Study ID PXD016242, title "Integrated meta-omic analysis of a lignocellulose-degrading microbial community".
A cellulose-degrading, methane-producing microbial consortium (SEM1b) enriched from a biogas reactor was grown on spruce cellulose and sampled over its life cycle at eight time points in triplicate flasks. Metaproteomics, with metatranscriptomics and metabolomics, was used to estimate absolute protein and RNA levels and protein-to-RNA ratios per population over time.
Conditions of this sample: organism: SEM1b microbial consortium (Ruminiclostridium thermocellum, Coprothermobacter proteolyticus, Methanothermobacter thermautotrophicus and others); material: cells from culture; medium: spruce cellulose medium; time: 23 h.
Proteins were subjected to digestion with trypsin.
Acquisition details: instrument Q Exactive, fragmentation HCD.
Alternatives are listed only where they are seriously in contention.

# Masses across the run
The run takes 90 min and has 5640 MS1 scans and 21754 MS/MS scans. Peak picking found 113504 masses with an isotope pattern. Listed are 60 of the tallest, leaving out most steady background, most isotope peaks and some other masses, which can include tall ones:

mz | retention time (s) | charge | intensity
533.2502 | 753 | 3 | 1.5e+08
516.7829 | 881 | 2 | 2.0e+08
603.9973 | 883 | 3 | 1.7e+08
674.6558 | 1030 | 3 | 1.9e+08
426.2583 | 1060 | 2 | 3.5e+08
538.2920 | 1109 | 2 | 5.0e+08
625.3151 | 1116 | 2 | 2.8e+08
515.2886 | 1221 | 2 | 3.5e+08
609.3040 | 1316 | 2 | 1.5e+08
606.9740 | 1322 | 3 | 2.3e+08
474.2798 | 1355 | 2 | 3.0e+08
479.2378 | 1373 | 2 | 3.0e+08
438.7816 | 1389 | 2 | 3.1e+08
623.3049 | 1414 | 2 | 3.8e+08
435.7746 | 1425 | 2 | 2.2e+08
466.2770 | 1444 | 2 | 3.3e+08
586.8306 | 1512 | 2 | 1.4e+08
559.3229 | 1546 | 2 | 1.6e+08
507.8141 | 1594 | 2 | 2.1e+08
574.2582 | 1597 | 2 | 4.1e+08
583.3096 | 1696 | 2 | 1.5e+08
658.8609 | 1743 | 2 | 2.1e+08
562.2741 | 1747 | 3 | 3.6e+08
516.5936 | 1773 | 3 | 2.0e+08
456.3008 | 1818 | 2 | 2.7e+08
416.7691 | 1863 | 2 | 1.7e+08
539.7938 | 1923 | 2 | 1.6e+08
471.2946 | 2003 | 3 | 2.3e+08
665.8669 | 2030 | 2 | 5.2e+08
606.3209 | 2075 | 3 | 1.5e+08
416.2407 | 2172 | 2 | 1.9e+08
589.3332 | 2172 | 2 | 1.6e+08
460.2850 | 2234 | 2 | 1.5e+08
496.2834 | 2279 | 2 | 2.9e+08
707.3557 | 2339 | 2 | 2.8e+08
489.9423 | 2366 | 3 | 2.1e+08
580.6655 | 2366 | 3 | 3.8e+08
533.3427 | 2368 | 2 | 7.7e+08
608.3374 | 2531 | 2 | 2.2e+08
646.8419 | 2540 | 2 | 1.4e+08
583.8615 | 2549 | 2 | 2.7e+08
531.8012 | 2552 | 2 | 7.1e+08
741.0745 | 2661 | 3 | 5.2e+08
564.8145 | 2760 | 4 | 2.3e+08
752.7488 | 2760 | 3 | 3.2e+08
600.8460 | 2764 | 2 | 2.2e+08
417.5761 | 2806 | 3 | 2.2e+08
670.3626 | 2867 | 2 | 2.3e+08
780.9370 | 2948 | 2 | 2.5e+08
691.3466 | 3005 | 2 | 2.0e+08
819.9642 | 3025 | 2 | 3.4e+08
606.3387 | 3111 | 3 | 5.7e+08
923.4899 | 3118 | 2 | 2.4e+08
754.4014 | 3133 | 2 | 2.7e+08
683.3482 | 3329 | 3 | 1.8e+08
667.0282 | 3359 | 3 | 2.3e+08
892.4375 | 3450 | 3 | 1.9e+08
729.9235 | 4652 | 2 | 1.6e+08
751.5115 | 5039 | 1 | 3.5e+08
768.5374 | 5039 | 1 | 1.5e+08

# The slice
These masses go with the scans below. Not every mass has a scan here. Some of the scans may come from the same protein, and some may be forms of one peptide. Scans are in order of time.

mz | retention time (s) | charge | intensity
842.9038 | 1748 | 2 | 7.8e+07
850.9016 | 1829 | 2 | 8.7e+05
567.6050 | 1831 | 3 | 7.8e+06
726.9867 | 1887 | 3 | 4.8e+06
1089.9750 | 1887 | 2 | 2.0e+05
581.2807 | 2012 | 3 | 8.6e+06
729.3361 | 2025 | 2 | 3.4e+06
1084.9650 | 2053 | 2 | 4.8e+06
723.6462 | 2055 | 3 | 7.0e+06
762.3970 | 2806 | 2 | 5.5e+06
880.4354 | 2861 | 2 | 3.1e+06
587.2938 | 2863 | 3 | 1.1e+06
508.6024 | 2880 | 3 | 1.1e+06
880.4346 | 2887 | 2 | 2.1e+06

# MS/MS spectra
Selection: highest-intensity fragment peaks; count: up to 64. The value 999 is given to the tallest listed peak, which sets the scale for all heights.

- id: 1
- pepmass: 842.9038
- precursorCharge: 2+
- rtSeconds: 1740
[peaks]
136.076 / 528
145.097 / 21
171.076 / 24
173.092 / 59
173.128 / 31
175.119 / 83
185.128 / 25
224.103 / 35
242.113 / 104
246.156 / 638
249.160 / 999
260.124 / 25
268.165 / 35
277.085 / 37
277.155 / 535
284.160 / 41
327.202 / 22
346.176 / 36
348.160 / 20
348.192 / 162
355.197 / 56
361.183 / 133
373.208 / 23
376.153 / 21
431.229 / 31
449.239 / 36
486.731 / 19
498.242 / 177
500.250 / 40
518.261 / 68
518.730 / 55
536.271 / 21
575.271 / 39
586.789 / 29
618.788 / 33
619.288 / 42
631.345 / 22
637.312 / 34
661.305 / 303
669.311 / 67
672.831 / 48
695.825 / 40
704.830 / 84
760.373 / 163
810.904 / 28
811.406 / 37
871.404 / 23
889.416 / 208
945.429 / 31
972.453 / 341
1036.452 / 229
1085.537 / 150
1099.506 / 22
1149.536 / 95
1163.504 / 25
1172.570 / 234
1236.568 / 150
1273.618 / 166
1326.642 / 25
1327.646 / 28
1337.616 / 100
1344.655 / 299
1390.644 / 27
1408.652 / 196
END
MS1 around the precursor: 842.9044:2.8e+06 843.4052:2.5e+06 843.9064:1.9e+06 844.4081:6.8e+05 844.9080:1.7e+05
Fragment ions: 175.119: y1; 246.156: y2; 361.183: y3; 498.242: y4; 661.305: y5; 760.373: y6; 889.416: y7; 1036.452: y8; 518.730: y8^2; 1149.536: y9; 575.271: y9^2; 1236.568: y10; 618.788: y10^2; 1337.616: y11; 669.311: y11^2; 1408.652: y12; 704.830: y12^2; 277.155: b2; 348.192: b3; 449.239: b4; 536.271: b5; 871.404: y7-H2O; 972.453: y8-CH4SO; 486.731: y8-CH4SO^2; 1085.537: y9-CH4SO; 1172.570: y10-CH4SO; 586.789: y10-CH4SO^2; 1273.618: y11-CH4SO; 637.312: y11-CH4SO^2; 1344.655: y12-CH4SO; 1390.644: y12-H2O; 672.831: y12-CH4SO^2; 695.825: y12-H2O^2; 431.229: b4-H2O; 518.261: b5-H2O; 631.345: b6-H2O; 249.160: a2; 810.904: precursor-CH4SO^2; 145.097: int(AT-CO); 173.092: int(AT); 185.128: int(IA); 242.113: int(ATS-H2O); 260.124: int(ATS); 277.085: int(M[+15.9949]E); 348.160: int(SIM[+15.9949]); 373.208: int(IATS); 376.153: int(M[+15.9949]EV); 136.076: immonium Y; 619.288: y10^2 iso1; 811.406: precursor-CH4SO^2 iso1
Leading candidate: YIATSIM[+15.9949]EVYHDAR
Assignment confidence: 0.99
From: Pyrophosphate--fructose 6-phosphate 1-phosphotransferase (pfp, A3DCA6, Acetivibrio thermocellus)

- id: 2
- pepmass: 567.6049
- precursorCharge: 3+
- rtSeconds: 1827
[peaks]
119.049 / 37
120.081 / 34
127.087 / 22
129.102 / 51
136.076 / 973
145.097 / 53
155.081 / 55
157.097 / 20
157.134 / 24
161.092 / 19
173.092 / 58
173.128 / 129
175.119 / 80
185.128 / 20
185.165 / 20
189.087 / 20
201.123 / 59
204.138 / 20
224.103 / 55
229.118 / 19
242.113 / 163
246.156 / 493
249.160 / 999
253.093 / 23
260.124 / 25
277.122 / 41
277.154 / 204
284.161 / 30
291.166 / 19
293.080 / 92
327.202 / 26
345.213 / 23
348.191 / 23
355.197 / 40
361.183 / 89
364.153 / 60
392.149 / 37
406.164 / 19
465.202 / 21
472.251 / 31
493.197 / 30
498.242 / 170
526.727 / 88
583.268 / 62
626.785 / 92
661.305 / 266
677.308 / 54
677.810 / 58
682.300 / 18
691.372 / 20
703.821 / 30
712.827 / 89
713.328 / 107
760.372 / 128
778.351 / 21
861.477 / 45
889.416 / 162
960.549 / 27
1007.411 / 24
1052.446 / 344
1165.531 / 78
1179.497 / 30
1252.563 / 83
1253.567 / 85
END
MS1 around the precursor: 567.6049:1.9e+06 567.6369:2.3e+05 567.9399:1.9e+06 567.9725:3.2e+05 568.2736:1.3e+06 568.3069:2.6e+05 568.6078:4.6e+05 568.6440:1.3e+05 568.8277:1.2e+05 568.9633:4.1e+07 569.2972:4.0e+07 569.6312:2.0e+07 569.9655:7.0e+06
Relative to scan 1, the neutral mass is about 16.00 Da heavier. Shared peaks include scan 1's b3, y1, y2, y3, y4, y5, y6 and y7. Moved by the same mass, divided by the ion's charge: that scan's y8 to 1052.446, y8^2 to 526.727, y9 to 1165.531, y9^2 to 583.268, y10 to 1252.563.
Fragment ions: 175.119: y1; 246.156: y2; 361.183: y3; 498.242: y4; 661.305: y5; 760.372: y6; 889.416: y7; 1052.446: y8; 526.727: y8^2; 1165.531: y9; 583.268: y9^2; 1252.563: y10; 626.785: y10^2; 677.308: y11^2; 712.827: y12^2; 277.154: b2; 348.191: b3; 703.821: y12-H2O^2; 249.160: a2; 145.097: int(AT-CO); 155.081: int(AT-H2O); 157.134: int(IA-CO); 161.092: int(TS-CO); 173.092: int(AT); 173.128: int(SI-CO); 185.128: int(IA); 189.087: int(TS); 201.123: int(SI); 229.118: int(EV); 242.113: int(ATS-H2O); 253.093: int(HD); 260.124: int(ATS); 277.122: int(IM[+31.9898]); 293.080: int(M[+31.9898]E); 364.153: int(SIM[+31.9898]); 392.149: int(M[+31.9898]EV); 406.164: int(IM[+31.9898]E); 465.202: int(TSIM[+31.9898]); 493.197: int(SIM[+31.9898]E); 136.076: immonium Y; 677.810: y11^2 iso1; 713.328: y12^2 iso1; 1253.567: y10 iso1
Leading candidate: YIATSIM[+31.9898]EVYHDAR
Assignment confidence: 0.90
From: Pyrophosphate--fructose 6-phosphate 1-phosphotransferase (pfp, A3DCA6, Acetivibrio thermocellus)

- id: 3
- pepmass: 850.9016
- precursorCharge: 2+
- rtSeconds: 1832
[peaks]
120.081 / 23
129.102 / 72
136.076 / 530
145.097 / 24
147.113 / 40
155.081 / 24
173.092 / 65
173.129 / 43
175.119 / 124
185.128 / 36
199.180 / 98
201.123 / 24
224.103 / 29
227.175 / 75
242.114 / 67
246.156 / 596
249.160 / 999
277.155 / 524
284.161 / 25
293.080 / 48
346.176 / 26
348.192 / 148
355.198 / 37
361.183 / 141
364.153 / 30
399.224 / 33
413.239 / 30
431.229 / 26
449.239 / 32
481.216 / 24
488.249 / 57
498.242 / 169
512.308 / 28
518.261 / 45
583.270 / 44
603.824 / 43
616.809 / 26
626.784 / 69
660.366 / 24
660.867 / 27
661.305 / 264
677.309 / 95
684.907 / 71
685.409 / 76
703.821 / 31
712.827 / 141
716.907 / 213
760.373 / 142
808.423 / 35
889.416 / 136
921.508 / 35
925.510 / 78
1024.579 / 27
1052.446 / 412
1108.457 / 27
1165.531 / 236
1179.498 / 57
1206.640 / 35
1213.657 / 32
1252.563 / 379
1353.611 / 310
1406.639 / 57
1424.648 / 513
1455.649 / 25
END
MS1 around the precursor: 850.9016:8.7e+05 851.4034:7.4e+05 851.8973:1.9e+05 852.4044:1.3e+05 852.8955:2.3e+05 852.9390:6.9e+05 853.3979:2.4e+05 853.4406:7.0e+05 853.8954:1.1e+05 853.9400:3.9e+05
Same neutral mass as scan 2, at another charge and at about the same time. Shared peaks include that scan's y7, y8, y9, y9^2, y10, y10^2, y11^2 and y12^2.
Fragment ions: 175.119: y1; 246.156: y2; 361.183: y3; 498.242: y4; 661.305: y5; 760.373: y6; 889.416: y7; 1052.446: y8; 1165.531: y9; 583.270: y9^2; 1252.563: y10; 626.784: y10^2; 1353.611: y11; 677.309: y11^2; 1424.648: y12; 712.827: y12^2; 277.155: b2; 348.192: b3; 449.239: b4; 1455.649: b12; 481.216: y4-NH3; 1406.639: y12-H2O; 703.821: y12-H2O^2; 431.229: b4-H2O; 518.261: b5-H2O; 249.160: a2; 145.097: int(AT-CO); 155.081: int(AT-H2O); 173.092: int(AT); 173.129: int(SI-CO); 185.128: int(IA); 201.123: int(SI); 293.080: int(M[+31.9898]E); 364.153: int(SIM[+31.9898]); 136.076: immonium Y
Leading candidate: YIATSIM[+31.9898]EVYHDAR
Assignment confidence: 0.90
From: Pyrophosphate--fructose 6-phosphate 1-phosphotransferase (pfp, A3DCA6, Acetivibrio thermocellus)

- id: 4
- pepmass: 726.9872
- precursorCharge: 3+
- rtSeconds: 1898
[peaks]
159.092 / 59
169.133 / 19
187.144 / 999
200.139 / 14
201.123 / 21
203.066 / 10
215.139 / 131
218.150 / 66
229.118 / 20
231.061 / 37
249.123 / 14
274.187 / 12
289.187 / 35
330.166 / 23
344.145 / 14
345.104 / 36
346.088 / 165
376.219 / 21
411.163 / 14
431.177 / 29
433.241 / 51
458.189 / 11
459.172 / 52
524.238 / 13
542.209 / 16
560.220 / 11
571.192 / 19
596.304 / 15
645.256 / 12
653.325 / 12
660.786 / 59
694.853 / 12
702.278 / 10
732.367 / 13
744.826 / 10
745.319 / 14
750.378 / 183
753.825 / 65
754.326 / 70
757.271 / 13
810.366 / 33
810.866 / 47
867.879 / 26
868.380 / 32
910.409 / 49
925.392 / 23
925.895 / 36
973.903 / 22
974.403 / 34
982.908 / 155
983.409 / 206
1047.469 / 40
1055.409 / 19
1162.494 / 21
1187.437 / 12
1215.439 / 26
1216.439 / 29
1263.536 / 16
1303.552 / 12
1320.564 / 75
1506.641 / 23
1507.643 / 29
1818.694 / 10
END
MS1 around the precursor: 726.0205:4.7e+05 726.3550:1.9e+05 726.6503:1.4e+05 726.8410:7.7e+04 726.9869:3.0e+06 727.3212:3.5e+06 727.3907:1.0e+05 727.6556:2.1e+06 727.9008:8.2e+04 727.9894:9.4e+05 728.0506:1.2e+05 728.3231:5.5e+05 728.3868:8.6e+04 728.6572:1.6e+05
Fragment ions: 218.150: y2; 289.187: y3; 376.219: y4; 433.241: y5; 596.304: y6; 653.325: y7; 750.378: y8; 910.409: y9; 1047.469: y10; 524.238: y10^2; 1162.494: y11; 1263.536: y12; 1320.564: y13; 660.786: y13^2; 1506.641: y14; 753.825: y14^2; 810.366: y15^2; 867.879: y16^2; 925.392: y17^2; 982.908: y18^2; 215.139: b2; 330.166: b3; 560.220: b5; 200.139: y2-H2O; 201.123: y2-NH3; 732.367: y8-H2O; 744.826: y14-H2O^2; 745.319: y14-NH3^2; 973.903: y18-H2O^2; 974.403: y18-NH3^2; 542.209: b5-H2O; 187.144: a2; 203.066: int(DN[+0.9840]-CO); 229.118: int(ID); 231.061: int(DN[+0.9840]); 344.145: int(IDN[+0.9840]); 346.088: int(DN[+0.9840]D); 411.163: int(GTDH); 459.172: int(IDN[+0.9840]D); 159.092: immonium W; 754.326: y14^2 iso1; 810.866: y15^2 iso1; 868.380: y16^2 iso1; 925.895: y17^2 iso1; 983.409: y18^2 iso1; 1507.643: y14 iso1
Leading candidate: TIDN[+0.9840]DLWGTDHC[+57.0215]PGYGSAAK
Assignment confidence: 0.98
From: Pyrophosphate--fructose 6-phosphate 1-phosphotransferase (pfp, A3DCA6, Acetivibrio thermocellus)

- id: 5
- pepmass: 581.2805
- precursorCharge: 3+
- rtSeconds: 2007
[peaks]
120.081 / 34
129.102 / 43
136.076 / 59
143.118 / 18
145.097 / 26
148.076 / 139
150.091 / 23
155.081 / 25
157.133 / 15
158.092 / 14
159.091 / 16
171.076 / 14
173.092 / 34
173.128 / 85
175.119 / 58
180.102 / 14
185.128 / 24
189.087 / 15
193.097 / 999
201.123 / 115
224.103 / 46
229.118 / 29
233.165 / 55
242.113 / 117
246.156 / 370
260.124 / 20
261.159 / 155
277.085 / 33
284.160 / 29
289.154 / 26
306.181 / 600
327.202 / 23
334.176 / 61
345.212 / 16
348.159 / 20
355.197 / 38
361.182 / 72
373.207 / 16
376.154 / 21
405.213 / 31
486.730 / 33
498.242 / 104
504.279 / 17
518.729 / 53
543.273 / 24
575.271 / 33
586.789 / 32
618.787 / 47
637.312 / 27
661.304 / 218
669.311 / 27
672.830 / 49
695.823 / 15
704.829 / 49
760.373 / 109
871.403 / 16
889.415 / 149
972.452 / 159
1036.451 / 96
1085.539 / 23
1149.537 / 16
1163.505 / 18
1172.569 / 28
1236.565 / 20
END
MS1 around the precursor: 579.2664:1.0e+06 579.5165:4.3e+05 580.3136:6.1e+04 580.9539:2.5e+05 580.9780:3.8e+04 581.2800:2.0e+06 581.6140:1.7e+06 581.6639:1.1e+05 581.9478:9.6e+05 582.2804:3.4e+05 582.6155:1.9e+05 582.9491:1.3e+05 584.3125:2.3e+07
Compared with scan 1, this peptide measures about 57.03 Da heavier. Shared peaks include scan 1's y8, y8^2, y9, y9^2, y10, y10^2, y11^2 and y12^2. Moved by the same mass: that scan's b2 to 334.176, b3 to 405.213.
Fragment ions: 175.119: y1; 246.156: y2; 361.182: y3; 498.242: y4; 661.304: y5; 760.373: y6; 889.415: y7; 1036.451: y8; 518.729: y8^2; 1149.537: y9; 575.271: y9^2; 1236.565: y10; 618.787: y10^2; 669.311: y11^2; 704.829: y12^2; 334.176: b2; 405.213: b3; 158.092: y1-NH3; 871.403: y7-H2O; 972.452: y8-CH4SO; 486.730: y8-CH4SO^2; 1085.539: y9-CH4SO; 543.273: y9-CH4SO^2; 1172.569: y10-CH4SO; 586.789: y10-CH4SO^2; 637.312: y11-CH4SO^2; 672.830: y12-CH4SO^2; 695.823: y12-H2O^2; 193.097: a1; 306.181: a2; 145.097: int(AT-CO); 155.081: int(AT-H2O); 157.133: int(IA-CO); 171.076: int(TS-H2O); 173.092: int(AT); 173.128: int(SI-CO); 185.128: int(IA); 189.087: int(TS); 201.123: int(SI); 229.118: int(EV); 242.113: int(ATS-H2O); 260.124: int(ATS); 277.085: int(M[+15.9949]E); 348.159: int(SIM[+15.9949]); 373.207: int(IATS); 376.154: int(M[+15.9949]EV); 136.076: immonium Y
Leading candidate: [+57.0215]-YIATSIM[+15.9949]EVYHDAR
Assignment confidence: 0.70
From: Pyrophosphate--fructose 6-phosphate 1-phosphotransferase (pfp, A3DCA6, Acetivibrio thermocellus), if the peptide is right

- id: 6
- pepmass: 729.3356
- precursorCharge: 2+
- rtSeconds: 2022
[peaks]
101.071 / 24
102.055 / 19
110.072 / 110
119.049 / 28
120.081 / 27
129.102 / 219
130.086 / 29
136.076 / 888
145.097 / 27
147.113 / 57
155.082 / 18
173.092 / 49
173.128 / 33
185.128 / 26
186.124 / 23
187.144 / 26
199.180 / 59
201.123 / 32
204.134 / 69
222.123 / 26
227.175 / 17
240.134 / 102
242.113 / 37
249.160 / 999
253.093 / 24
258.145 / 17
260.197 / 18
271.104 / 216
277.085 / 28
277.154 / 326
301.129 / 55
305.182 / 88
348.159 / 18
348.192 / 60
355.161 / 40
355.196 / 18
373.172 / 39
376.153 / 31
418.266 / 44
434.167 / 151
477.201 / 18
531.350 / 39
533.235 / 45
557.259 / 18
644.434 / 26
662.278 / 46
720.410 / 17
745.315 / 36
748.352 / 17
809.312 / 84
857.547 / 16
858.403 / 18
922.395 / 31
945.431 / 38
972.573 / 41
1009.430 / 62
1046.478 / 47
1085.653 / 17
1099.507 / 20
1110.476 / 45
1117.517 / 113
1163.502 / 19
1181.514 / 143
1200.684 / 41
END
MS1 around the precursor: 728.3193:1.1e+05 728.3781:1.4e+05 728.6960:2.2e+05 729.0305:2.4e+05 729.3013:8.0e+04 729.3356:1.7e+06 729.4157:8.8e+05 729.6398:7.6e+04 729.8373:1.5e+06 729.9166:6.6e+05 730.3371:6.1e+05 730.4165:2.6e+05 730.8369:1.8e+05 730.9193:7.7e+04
Compared with scan 1, this peptide measures about 227.14 Da lighter. The peaks in common include that scan's b2 and b3. Moved by the same mass: that scan's y4 to 271.104 (y2 here), y5 to 434.167 (y3 here), y6 to 533.235 (y4 here), y7 to 662.278 (y5 here), y8 to 809.312 (y6 here).
Fragment ions: 271.104: y2; 434.167: y3; 533.235: y4; 662.278: y5; 809.312: y6; 922.395: y7; 1009.430: y8; 1110.476: y9; 1181.514: y10; 277.154: b2; 348.192: b3; 253.093: y2-H2O; 745.315: y6-CH4SO; 858.403: y7-CH4SO; 945.431: y8-CH4SO; 1046.478: y9-CH4SO; 1117.517: y10-CH4SO; 1163.502: y10-H2O; 249.160: a2; 145.097: int(AT-CO); 155.082: int(AT-H2O); 173.092: int(AT); 173.128: int(SI-CO); 185.128: int(IA); 201.123: int(SI); 277.085: int(M[+15.9949]E); 301.129: int(YH); 348.159: int(SIM[+15.9949]); 376.153: int(M[+15.9949]EV); 477.201: int(SIM[+15.9949]E); 102.055: immonium E; 110.072: immonium H; 136.076: immonium Y
Leading candidate: YIATSIM[+15.9949]EVYHD
Assignment confidence: 0.99
From: Pyrophosphate--fructose 6-phosphate 1-phosphotransferase (pfp, A3DCA6, Acetivibrio thermocellus)

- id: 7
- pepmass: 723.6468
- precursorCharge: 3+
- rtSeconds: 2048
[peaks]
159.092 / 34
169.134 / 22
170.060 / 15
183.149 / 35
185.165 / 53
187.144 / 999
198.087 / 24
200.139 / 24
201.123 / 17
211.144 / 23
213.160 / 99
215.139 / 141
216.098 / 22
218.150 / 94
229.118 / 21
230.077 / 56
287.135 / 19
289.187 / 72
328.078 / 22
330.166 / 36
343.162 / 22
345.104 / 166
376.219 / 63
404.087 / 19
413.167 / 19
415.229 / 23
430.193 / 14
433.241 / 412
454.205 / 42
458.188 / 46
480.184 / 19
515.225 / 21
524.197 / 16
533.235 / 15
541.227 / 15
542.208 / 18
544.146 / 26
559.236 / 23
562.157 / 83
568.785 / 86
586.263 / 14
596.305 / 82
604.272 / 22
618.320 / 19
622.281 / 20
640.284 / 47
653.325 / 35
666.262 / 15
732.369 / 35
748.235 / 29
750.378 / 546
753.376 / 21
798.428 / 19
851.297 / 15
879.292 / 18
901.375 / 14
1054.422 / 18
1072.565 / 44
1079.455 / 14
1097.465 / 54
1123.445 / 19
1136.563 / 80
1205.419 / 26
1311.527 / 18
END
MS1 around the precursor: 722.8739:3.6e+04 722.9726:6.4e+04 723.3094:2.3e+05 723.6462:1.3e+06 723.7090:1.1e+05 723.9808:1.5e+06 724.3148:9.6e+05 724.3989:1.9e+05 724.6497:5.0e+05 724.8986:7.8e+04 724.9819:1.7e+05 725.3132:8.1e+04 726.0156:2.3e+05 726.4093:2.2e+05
Compared with scan 4, the neutral mass is about 10.02 Da lighter. The peaks in common include scan 4's b3, y2, y3, y4, y5, y6, y7 and y8.
Fragment ions: 218.150: y2; 289.187: y3; 376.219: y4; 433.241: y5; 596.305: y6; 653.325: y7; 750.378: y8; 901.375: y9; 1311.527: y13; 215.139: b2; 330.166: b3; 559.236: b5; 200.139: y2-H2O; 201.123: y2-NH3; 415.229: y5-H2O; 732.369: y8-H2O; 541.227: b5-H2O; 542.208: b5-NH3; 187.144: a2; 198.087: int(GSA-H2O); 216.098: int(GSA); 229.118: int(ID); 230.077: int(DN); 287.135: int(GSAA); 343.162: int(IDN); 345.104: int(DND); 404.087: int(DHC[+47.9847]); 458.188: int(IDND); 533.235: int(PGYGSA); 159.092: immonium W
Leading candidate: TIDNDLWGTDHC[+47.9847]PGYGSAAK
Assignment confidence: 0.90
From: Pyrophosphate--fructose 6-phosphate 1-phosphotransferase (pfp, A3DCA6, Acetivibrio thermocellus)

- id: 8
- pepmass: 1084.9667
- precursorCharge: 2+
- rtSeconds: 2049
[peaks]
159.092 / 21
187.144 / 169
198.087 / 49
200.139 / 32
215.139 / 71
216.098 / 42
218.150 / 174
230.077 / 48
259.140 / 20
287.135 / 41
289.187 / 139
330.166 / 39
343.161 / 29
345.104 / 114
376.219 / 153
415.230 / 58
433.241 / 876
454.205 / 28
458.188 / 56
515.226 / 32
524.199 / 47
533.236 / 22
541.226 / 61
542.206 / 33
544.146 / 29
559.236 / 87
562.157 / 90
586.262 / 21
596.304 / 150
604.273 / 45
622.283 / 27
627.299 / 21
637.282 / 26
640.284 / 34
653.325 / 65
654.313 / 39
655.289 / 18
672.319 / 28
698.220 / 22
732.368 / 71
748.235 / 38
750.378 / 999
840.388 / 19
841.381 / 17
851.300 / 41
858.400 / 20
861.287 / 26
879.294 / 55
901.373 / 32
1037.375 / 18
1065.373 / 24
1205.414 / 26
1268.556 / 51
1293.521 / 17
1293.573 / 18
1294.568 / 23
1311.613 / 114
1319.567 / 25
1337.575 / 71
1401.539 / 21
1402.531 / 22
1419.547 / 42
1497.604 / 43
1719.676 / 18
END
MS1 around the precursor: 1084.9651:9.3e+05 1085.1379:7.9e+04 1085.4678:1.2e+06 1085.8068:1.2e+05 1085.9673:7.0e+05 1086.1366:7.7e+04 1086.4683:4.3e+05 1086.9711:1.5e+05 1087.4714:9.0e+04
The same neutral mass as scan 7, at another charge and at about the same time. Shared peaks include scan 7's y2, y3, y4, y5, y6, y7, y8 and y9.
Fragment ions: 218.150: y2; 289.187: y3; 376.219: y4; 433.241: y5; 596.304: y6; 653.325: y7; 750.378: y8; 901.373: y9; 1497.604: y14; 215.139: b2; 330.166: b3; 559.236: b5; 672.319: b6; 858.400: b7; 1268.556: b11; 1419.547: b12; 200.139: y2-H2O; 415.230: y5-H2O; 732.368: y8-H2O; 1293.521: y13-H2O; 541.226: b5-H2O; 542.206: b5-NH3; 654.313: b6-H2O; 655.289: b6-NH3; 840.388: b7-H2O; 841.381: b7-NH3; 1401.539: b12-H2O; 1402.531: b12-NH3; 187.144: a2; 198.087: int(GSA-H2O); 216.098: int(GSA); 230.077: int(DN); 287.135: int(GSAA); 343.161: int(IDN); 345.104: int(DND); 458.188: int(IDND); 533.236: int(PGYGSA); 159.092: immonium W
Leading candidate: TIDNDLWGTDHC[+47.9847]PGYGSAAK
Assignment confidence: 0.90
From: Pyrophosphate--fructose 6-phosphate 1-phosphotransferase (pfp, A3DCA6, Acetivibrio thermocellus)

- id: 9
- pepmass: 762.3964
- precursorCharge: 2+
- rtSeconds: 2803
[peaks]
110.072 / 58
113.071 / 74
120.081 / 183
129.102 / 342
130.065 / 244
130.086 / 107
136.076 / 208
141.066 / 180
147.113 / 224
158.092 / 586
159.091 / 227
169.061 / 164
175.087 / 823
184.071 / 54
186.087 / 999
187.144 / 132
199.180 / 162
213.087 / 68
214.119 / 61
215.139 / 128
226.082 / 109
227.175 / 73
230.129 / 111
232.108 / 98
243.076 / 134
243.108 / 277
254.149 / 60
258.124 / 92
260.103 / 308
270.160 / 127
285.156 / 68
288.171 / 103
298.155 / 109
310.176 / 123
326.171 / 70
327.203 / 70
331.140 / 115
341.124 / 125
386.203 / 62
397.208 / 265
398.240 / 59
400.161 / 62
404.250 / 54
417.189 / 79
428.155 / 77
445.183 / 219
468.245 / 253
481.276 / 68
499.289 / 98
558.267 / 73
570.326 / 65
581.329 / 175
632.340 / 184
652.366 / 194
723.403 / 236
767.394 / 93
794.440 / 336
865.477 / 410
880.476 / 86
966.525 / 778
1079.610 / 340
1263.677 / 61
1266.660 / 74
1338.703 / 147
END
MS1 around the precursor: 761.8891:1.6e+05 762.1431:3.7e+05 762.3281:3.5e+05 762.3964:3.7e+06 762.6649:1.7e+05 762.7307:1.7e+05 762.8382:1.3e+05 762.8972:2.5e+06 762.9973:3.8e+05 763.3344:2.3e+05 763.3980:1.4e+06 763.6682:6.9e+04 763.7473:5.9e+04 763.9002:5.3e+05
Fragment ions: 147.113: y1; 310.176: y2; 397.208: y3; 468.245: y4; 581.329: y5; 652.366: y6; 723.403: y7; 794.440: y8; 865.477: y9; 966.525: y10; 1079.610: y11; 1338.703: y13; 186.087: b2; 243.108: b3; 445.183: b4; 558.267: b5; 129.102: y1-H2O; 130.086: y1-NH3; 1263.677: y12-H2O; 632.340: y12-H2O^2; 169.061: b2-NH3; 226.082: b3-NH3; 428.155: b4-NH3; 158.092: a2; 417.189: a4; 187.144: int(LT-CO); 214.119: int(AAA); 215.139: int(LT); 232.108: int(GW[+15.9949]-CO); 260.103: int(GW[+15.9949]); 285.156: int(AAAA); 327.203: int(AAAL); 331.140: int(AGW[+15.9949]); 136.076: immonium Y; 159.091: immonium W
Leading candidate: NAGW[+15.9949]LTAAAALASYK
Assignment confidence: 0.90
From: Pyrophosphate--fructose 6-phosphate 1-phosphotransferase (pfp, A3DCA6, Acetivibrio thermocellus)

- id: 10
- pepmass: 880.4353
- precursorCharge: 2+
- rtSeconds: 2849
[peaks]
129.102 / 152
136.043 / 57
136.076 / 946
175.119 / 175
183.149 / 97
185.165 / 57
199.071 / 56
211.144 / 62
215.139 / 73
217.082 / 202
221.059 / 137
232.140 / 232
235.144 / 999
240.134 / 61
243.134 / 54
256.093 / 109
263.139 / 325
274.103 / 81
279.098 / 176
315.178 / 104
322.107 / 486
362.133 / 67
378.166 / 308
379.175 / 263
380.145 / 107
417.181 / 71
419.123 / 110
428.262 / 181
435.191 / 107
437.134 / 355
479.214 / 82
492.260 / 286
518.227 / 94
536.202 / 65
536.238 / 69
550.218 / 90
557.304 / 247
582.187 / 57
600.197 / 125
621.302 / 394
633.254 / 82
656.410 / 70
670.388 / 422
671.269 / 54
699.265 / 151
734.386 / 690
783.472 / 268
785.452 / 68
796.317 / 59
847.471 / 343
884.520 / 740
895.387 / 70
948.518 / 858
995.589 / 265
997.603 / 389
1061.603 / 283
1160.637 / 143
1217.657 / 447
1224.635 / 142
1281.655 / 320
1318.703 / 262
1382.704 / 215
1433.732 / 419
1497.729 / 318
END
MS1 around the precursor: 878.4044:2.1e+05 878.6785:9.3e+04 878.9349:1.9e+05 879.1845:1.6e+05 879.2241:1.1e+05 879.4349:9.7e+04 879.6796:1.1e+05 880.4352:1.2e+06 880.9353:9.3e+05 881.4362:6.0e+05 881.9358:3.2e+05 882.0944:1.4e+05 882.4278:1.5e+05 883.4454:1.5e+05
Fragment ions: 175.119: y1; 232.140: y2; 379.175: y3; 492.260: y4; 621.302: y5; 734.386: y6; 847.471: y7; 948.518: y8; 1061.603: y9; 1224.635: y10; 1281.655: y11; 1382.704: y12; 1497.729: y13; 263.139: b2; 378.166: b3; 479.214: b4; 536.238: b5; 699.265: b6; 315.178: y3-CH4SO; 428.262: y4-CH4SO; 557.304: y5-CH4SO; 670.388: y6-CH4SO; 783.472: y7-CH4SO; 884.520: y8-CH4SO; 997.603: y9-CH4SO; 1160.637: y10-CH4SO; 1217.657: y11-CH4SO; 1318.703: y12-CH4SO; 1433.732: y13-CH4SO; 518.227: b5-H2O; 895.387: b8-H2O; 235.144: a2; 671.269: a6; 199.071: int(DT-H2O); 215.139: int(IT); 217.082: int(DT); 221.059: int(GM[+31.9898]); 243.134: int(LE); 256.093: int(DTG-H2O); 274.103: int(DTG); 279.098: int(YD); 322.107: int(TGM[+31.9898]); 362.133: int(YDT-H2O); 380.145: int(YDT); 435.191: int(TGM[+31.9898]I); 437.134: int(DTGM[+31.9898]); 136.076: immonium Y
Leading candidate: VYDTGM[+31.9898]ITILEIM[+15.9949]GR
Assignment confidence: 0.90
From: Pyrophosphate--fructose 6-phosphate 1-phosphotransferase (pfp, A3DCA6, Acetivibrio thermocellus)

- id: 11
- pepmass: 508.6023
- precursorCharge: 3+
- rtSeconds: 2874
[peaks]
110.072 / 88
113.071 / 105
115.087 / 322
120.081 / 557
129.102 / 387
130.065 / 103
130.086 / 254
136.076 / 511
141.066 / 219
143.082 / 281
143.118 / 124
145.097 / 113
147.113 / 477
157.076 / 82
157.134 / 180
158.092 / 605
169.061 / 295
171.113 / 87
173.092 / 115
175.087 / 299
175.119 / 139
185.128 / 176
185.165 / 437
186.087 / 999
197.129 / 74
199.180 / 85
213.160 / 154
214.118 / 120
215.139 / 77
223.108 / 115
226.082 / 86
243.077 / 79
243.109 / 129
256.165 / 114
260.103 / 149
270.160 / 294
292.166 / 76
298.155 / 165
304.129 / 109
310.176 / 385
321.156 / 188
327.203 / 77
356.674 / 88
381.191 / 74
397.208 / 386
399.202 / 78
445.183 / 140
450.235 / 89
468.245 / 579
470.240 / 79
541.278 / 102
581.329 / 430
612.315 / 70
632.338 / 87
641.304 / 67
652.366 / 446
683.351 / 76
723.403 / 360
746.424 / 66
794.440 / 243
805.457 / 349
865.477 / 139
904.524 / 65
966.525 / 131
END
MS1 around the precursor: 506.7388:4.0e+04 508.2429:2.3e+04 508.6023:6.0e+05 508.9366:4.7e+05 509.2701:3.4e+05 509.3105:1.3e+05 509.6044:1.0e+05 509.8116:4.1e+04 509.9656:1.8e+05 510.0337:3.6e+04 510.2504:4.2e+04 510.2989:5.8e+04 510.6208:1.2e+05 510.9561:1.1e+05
The same neutral mass as scan 9, at another charge. Shared peaks include scan 9's y3, y4, y5, y6, y7, y8, y9 and y10.
Fragment ions: 147.113: y1; 310.176: y2; 397.208: y3; 468.245: y4; 581.329: y5; 652.366: y6; 723.403: y7; 794.440: y8; 865.477: y9; 966.525: y10; 186.087: b2; 243.109: b3; 445.183: b4; 129.102: y1-H2O; 130.086: y1-NH3; 292.166: y2-H2O; 450.235: y4-H2O; 632.338: y12-H2O^2; 169.061: b2-NH3; 226.082: b3-NH3; 641.304: b6-H2O; 158.092: a2; 115.087: int(AA-CO); 143.082: int(AA); 145.097: int(TA-CO); 157.134: int(AL-CO); 173.092: int(TA); 185.128: int(AL); 197.129: int(LT-H2O); 214.118: int(AAA); 215.139: int(LT); 256.165: int(AAL); 260.103: int(GW[+15.9949]); 327.203: int(AAAL); 136.076: immonium Y
Leading candidate: NAGW[+15.9949]LTAAAALASYK
Assignment confidence: 0.90
From: Pyrophosphate--fructose 6-phosphate 1-phosphotransferase (pfp, A3DCA6, Acetivibrio thermocellus)

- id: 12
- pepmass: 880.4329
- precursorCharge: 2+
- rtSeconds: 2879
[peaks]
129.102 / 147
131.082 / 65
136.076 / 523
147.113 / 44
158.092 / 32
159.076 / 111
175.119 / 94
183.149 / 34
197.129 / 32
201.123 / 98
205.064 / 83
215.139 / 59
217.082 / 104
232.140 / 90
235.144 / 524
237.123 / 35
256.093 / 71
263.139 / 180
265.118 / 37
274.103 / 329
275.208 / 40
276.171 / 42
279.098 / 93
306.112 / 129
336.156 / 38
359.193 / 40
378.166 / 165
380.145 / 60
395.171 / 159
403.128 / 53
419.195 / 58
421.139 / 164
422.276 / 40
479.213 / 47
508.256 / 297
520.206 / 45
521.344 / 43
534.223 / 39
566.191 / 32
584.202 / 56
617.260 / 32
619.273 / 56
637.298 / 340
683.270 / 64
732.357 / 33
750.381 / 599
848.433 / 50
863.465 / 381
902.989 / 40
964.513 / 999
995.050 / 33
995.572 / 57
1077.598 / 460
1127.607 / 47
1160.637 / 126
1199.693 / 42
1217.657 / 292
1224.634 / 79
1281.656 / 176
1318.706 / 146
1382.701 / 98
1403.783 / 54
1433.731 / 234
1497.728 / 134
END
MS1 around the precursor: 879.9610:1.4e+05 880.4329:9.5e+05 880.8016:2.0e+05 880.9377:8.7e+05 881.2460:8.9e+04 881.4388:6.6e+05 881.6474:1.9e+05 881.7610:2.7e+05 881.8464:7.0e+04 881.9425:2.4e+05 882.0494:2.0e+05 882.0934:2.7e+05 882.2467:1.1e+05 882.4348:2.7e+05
Same precursor as scan 10 and at about the same time. A modification may sit on another residue here, which would move the fragments between the two sites. Recurring here: scan 10's b3, b4, y1, y2, y10, y11, y12 and y13.
Fragment ions: 175.119: y1; 232.140: y2; 395.171: y3; 508.256: y4; 637.298: y5; 750.381: y6; 863.465: y7; 964.513: y8; 1077.598: y9; 1224.634: y10; 1281.656: y11; 1382.701: y12; 1497.728: y13; 263.139: b2; 378.166: b3; 479.213: b4; 683.270: b6; 158.092: y1-NH3; 1160.637: y10-CH4SO; 1217.657: y11-CH4SO; 1318.706: y12-CH4SO; 1433.731: y13-CH4SO; 619.273: b6-CH4SO; 732.357: b7-CH4SO; 235.144: a2; 848.433: precursor-CH4SO^2; 131.082: int(TG-CO); 159.076: int(TG); 197.129: int(IT-H2O); 205.064: int(GM[+15.9949]); 215.139: int(IT); 217.082: int(DT); 256.093: int(DTG-H2O); 274.103: int(DTG); 279.098: int(YD); 306.112: int(TGM[+15.9949]); 380.145: int(YDT); 419.195: int(TGM[+15.9949]I); 421.139: int(DTGM[+15.9949]); 136.076: immonium Y
Leading candidate: VYDTGM[+15.9949]ITILEIM[+31.9898]GR
Assignment confidence: 0.90
From: Pyrophosphate--fructose 6-phosphate 1-phosphotransferase (pfp, A3DCA6, Acetivibrio thermocellus)

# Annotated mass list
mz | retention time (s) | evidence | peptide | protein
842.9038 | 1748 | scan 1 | YIATSIM[+15.9949]EVYHDAR | pfp
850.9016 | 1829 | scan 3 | YIATSIM[+31.9898]EVYHDAR | pfp
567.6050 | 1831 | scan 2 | YIATSIM[+31.9898]EVYHDAR | pfp
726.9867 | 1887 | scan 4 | TIDN[+0.9840]DLWGTDHC[+57.0215]PGYGSAAK | pfp
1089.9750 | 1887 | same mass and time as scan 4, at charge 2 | TIDN[+0.9840]DLWGTDHC[+57.0215]PGYGSAAK | pfp
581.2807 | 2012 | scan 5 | [+57.0215]-YIATSIM[+15.9949]EVYHDAR (uncertain) | pfp, if the peptide is right
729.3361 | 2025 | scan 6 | YIATSIM[+15.9949]EVYHD | pfp
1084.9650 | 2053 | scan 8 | TIDNDLWGTDHC[+47.9847]PGYGSAAK | pfp
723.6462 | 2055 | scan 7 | TIDNDLWGTDHC[+47.9847]PGYGSAAK | pfp
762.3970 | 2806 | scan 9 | NAGW[+15.9949]LTAAAALASYK | pfp
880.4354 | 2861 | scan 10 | VYDTGM[+31.9898]ITILEIM[+15.9949]GR | pfp
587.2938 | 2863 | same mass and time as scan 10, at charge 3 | VYDTGM[+31.9898]ITILEIM[+15.9949]GR | pfp
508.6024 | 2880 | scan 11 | NAGW[+15.9949]LTAAAALASYK | pfp
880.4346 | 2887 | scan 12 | VYDTGM[+15.9949]ITILEIM[+31.9898]GR | pfp

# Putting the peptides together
- Scans 1, 2, 3, 4, 6, 7, 8, 9, 10, 11 and 12: 5 peptides of Pyrophosphate--fructose 6-phosphate 1-phosphotransferase (pfp, A3DCA6, Acetivibrio thermocellus). These scans cover residues 143-206 of its 415 residues. Scan 5 may belong here too.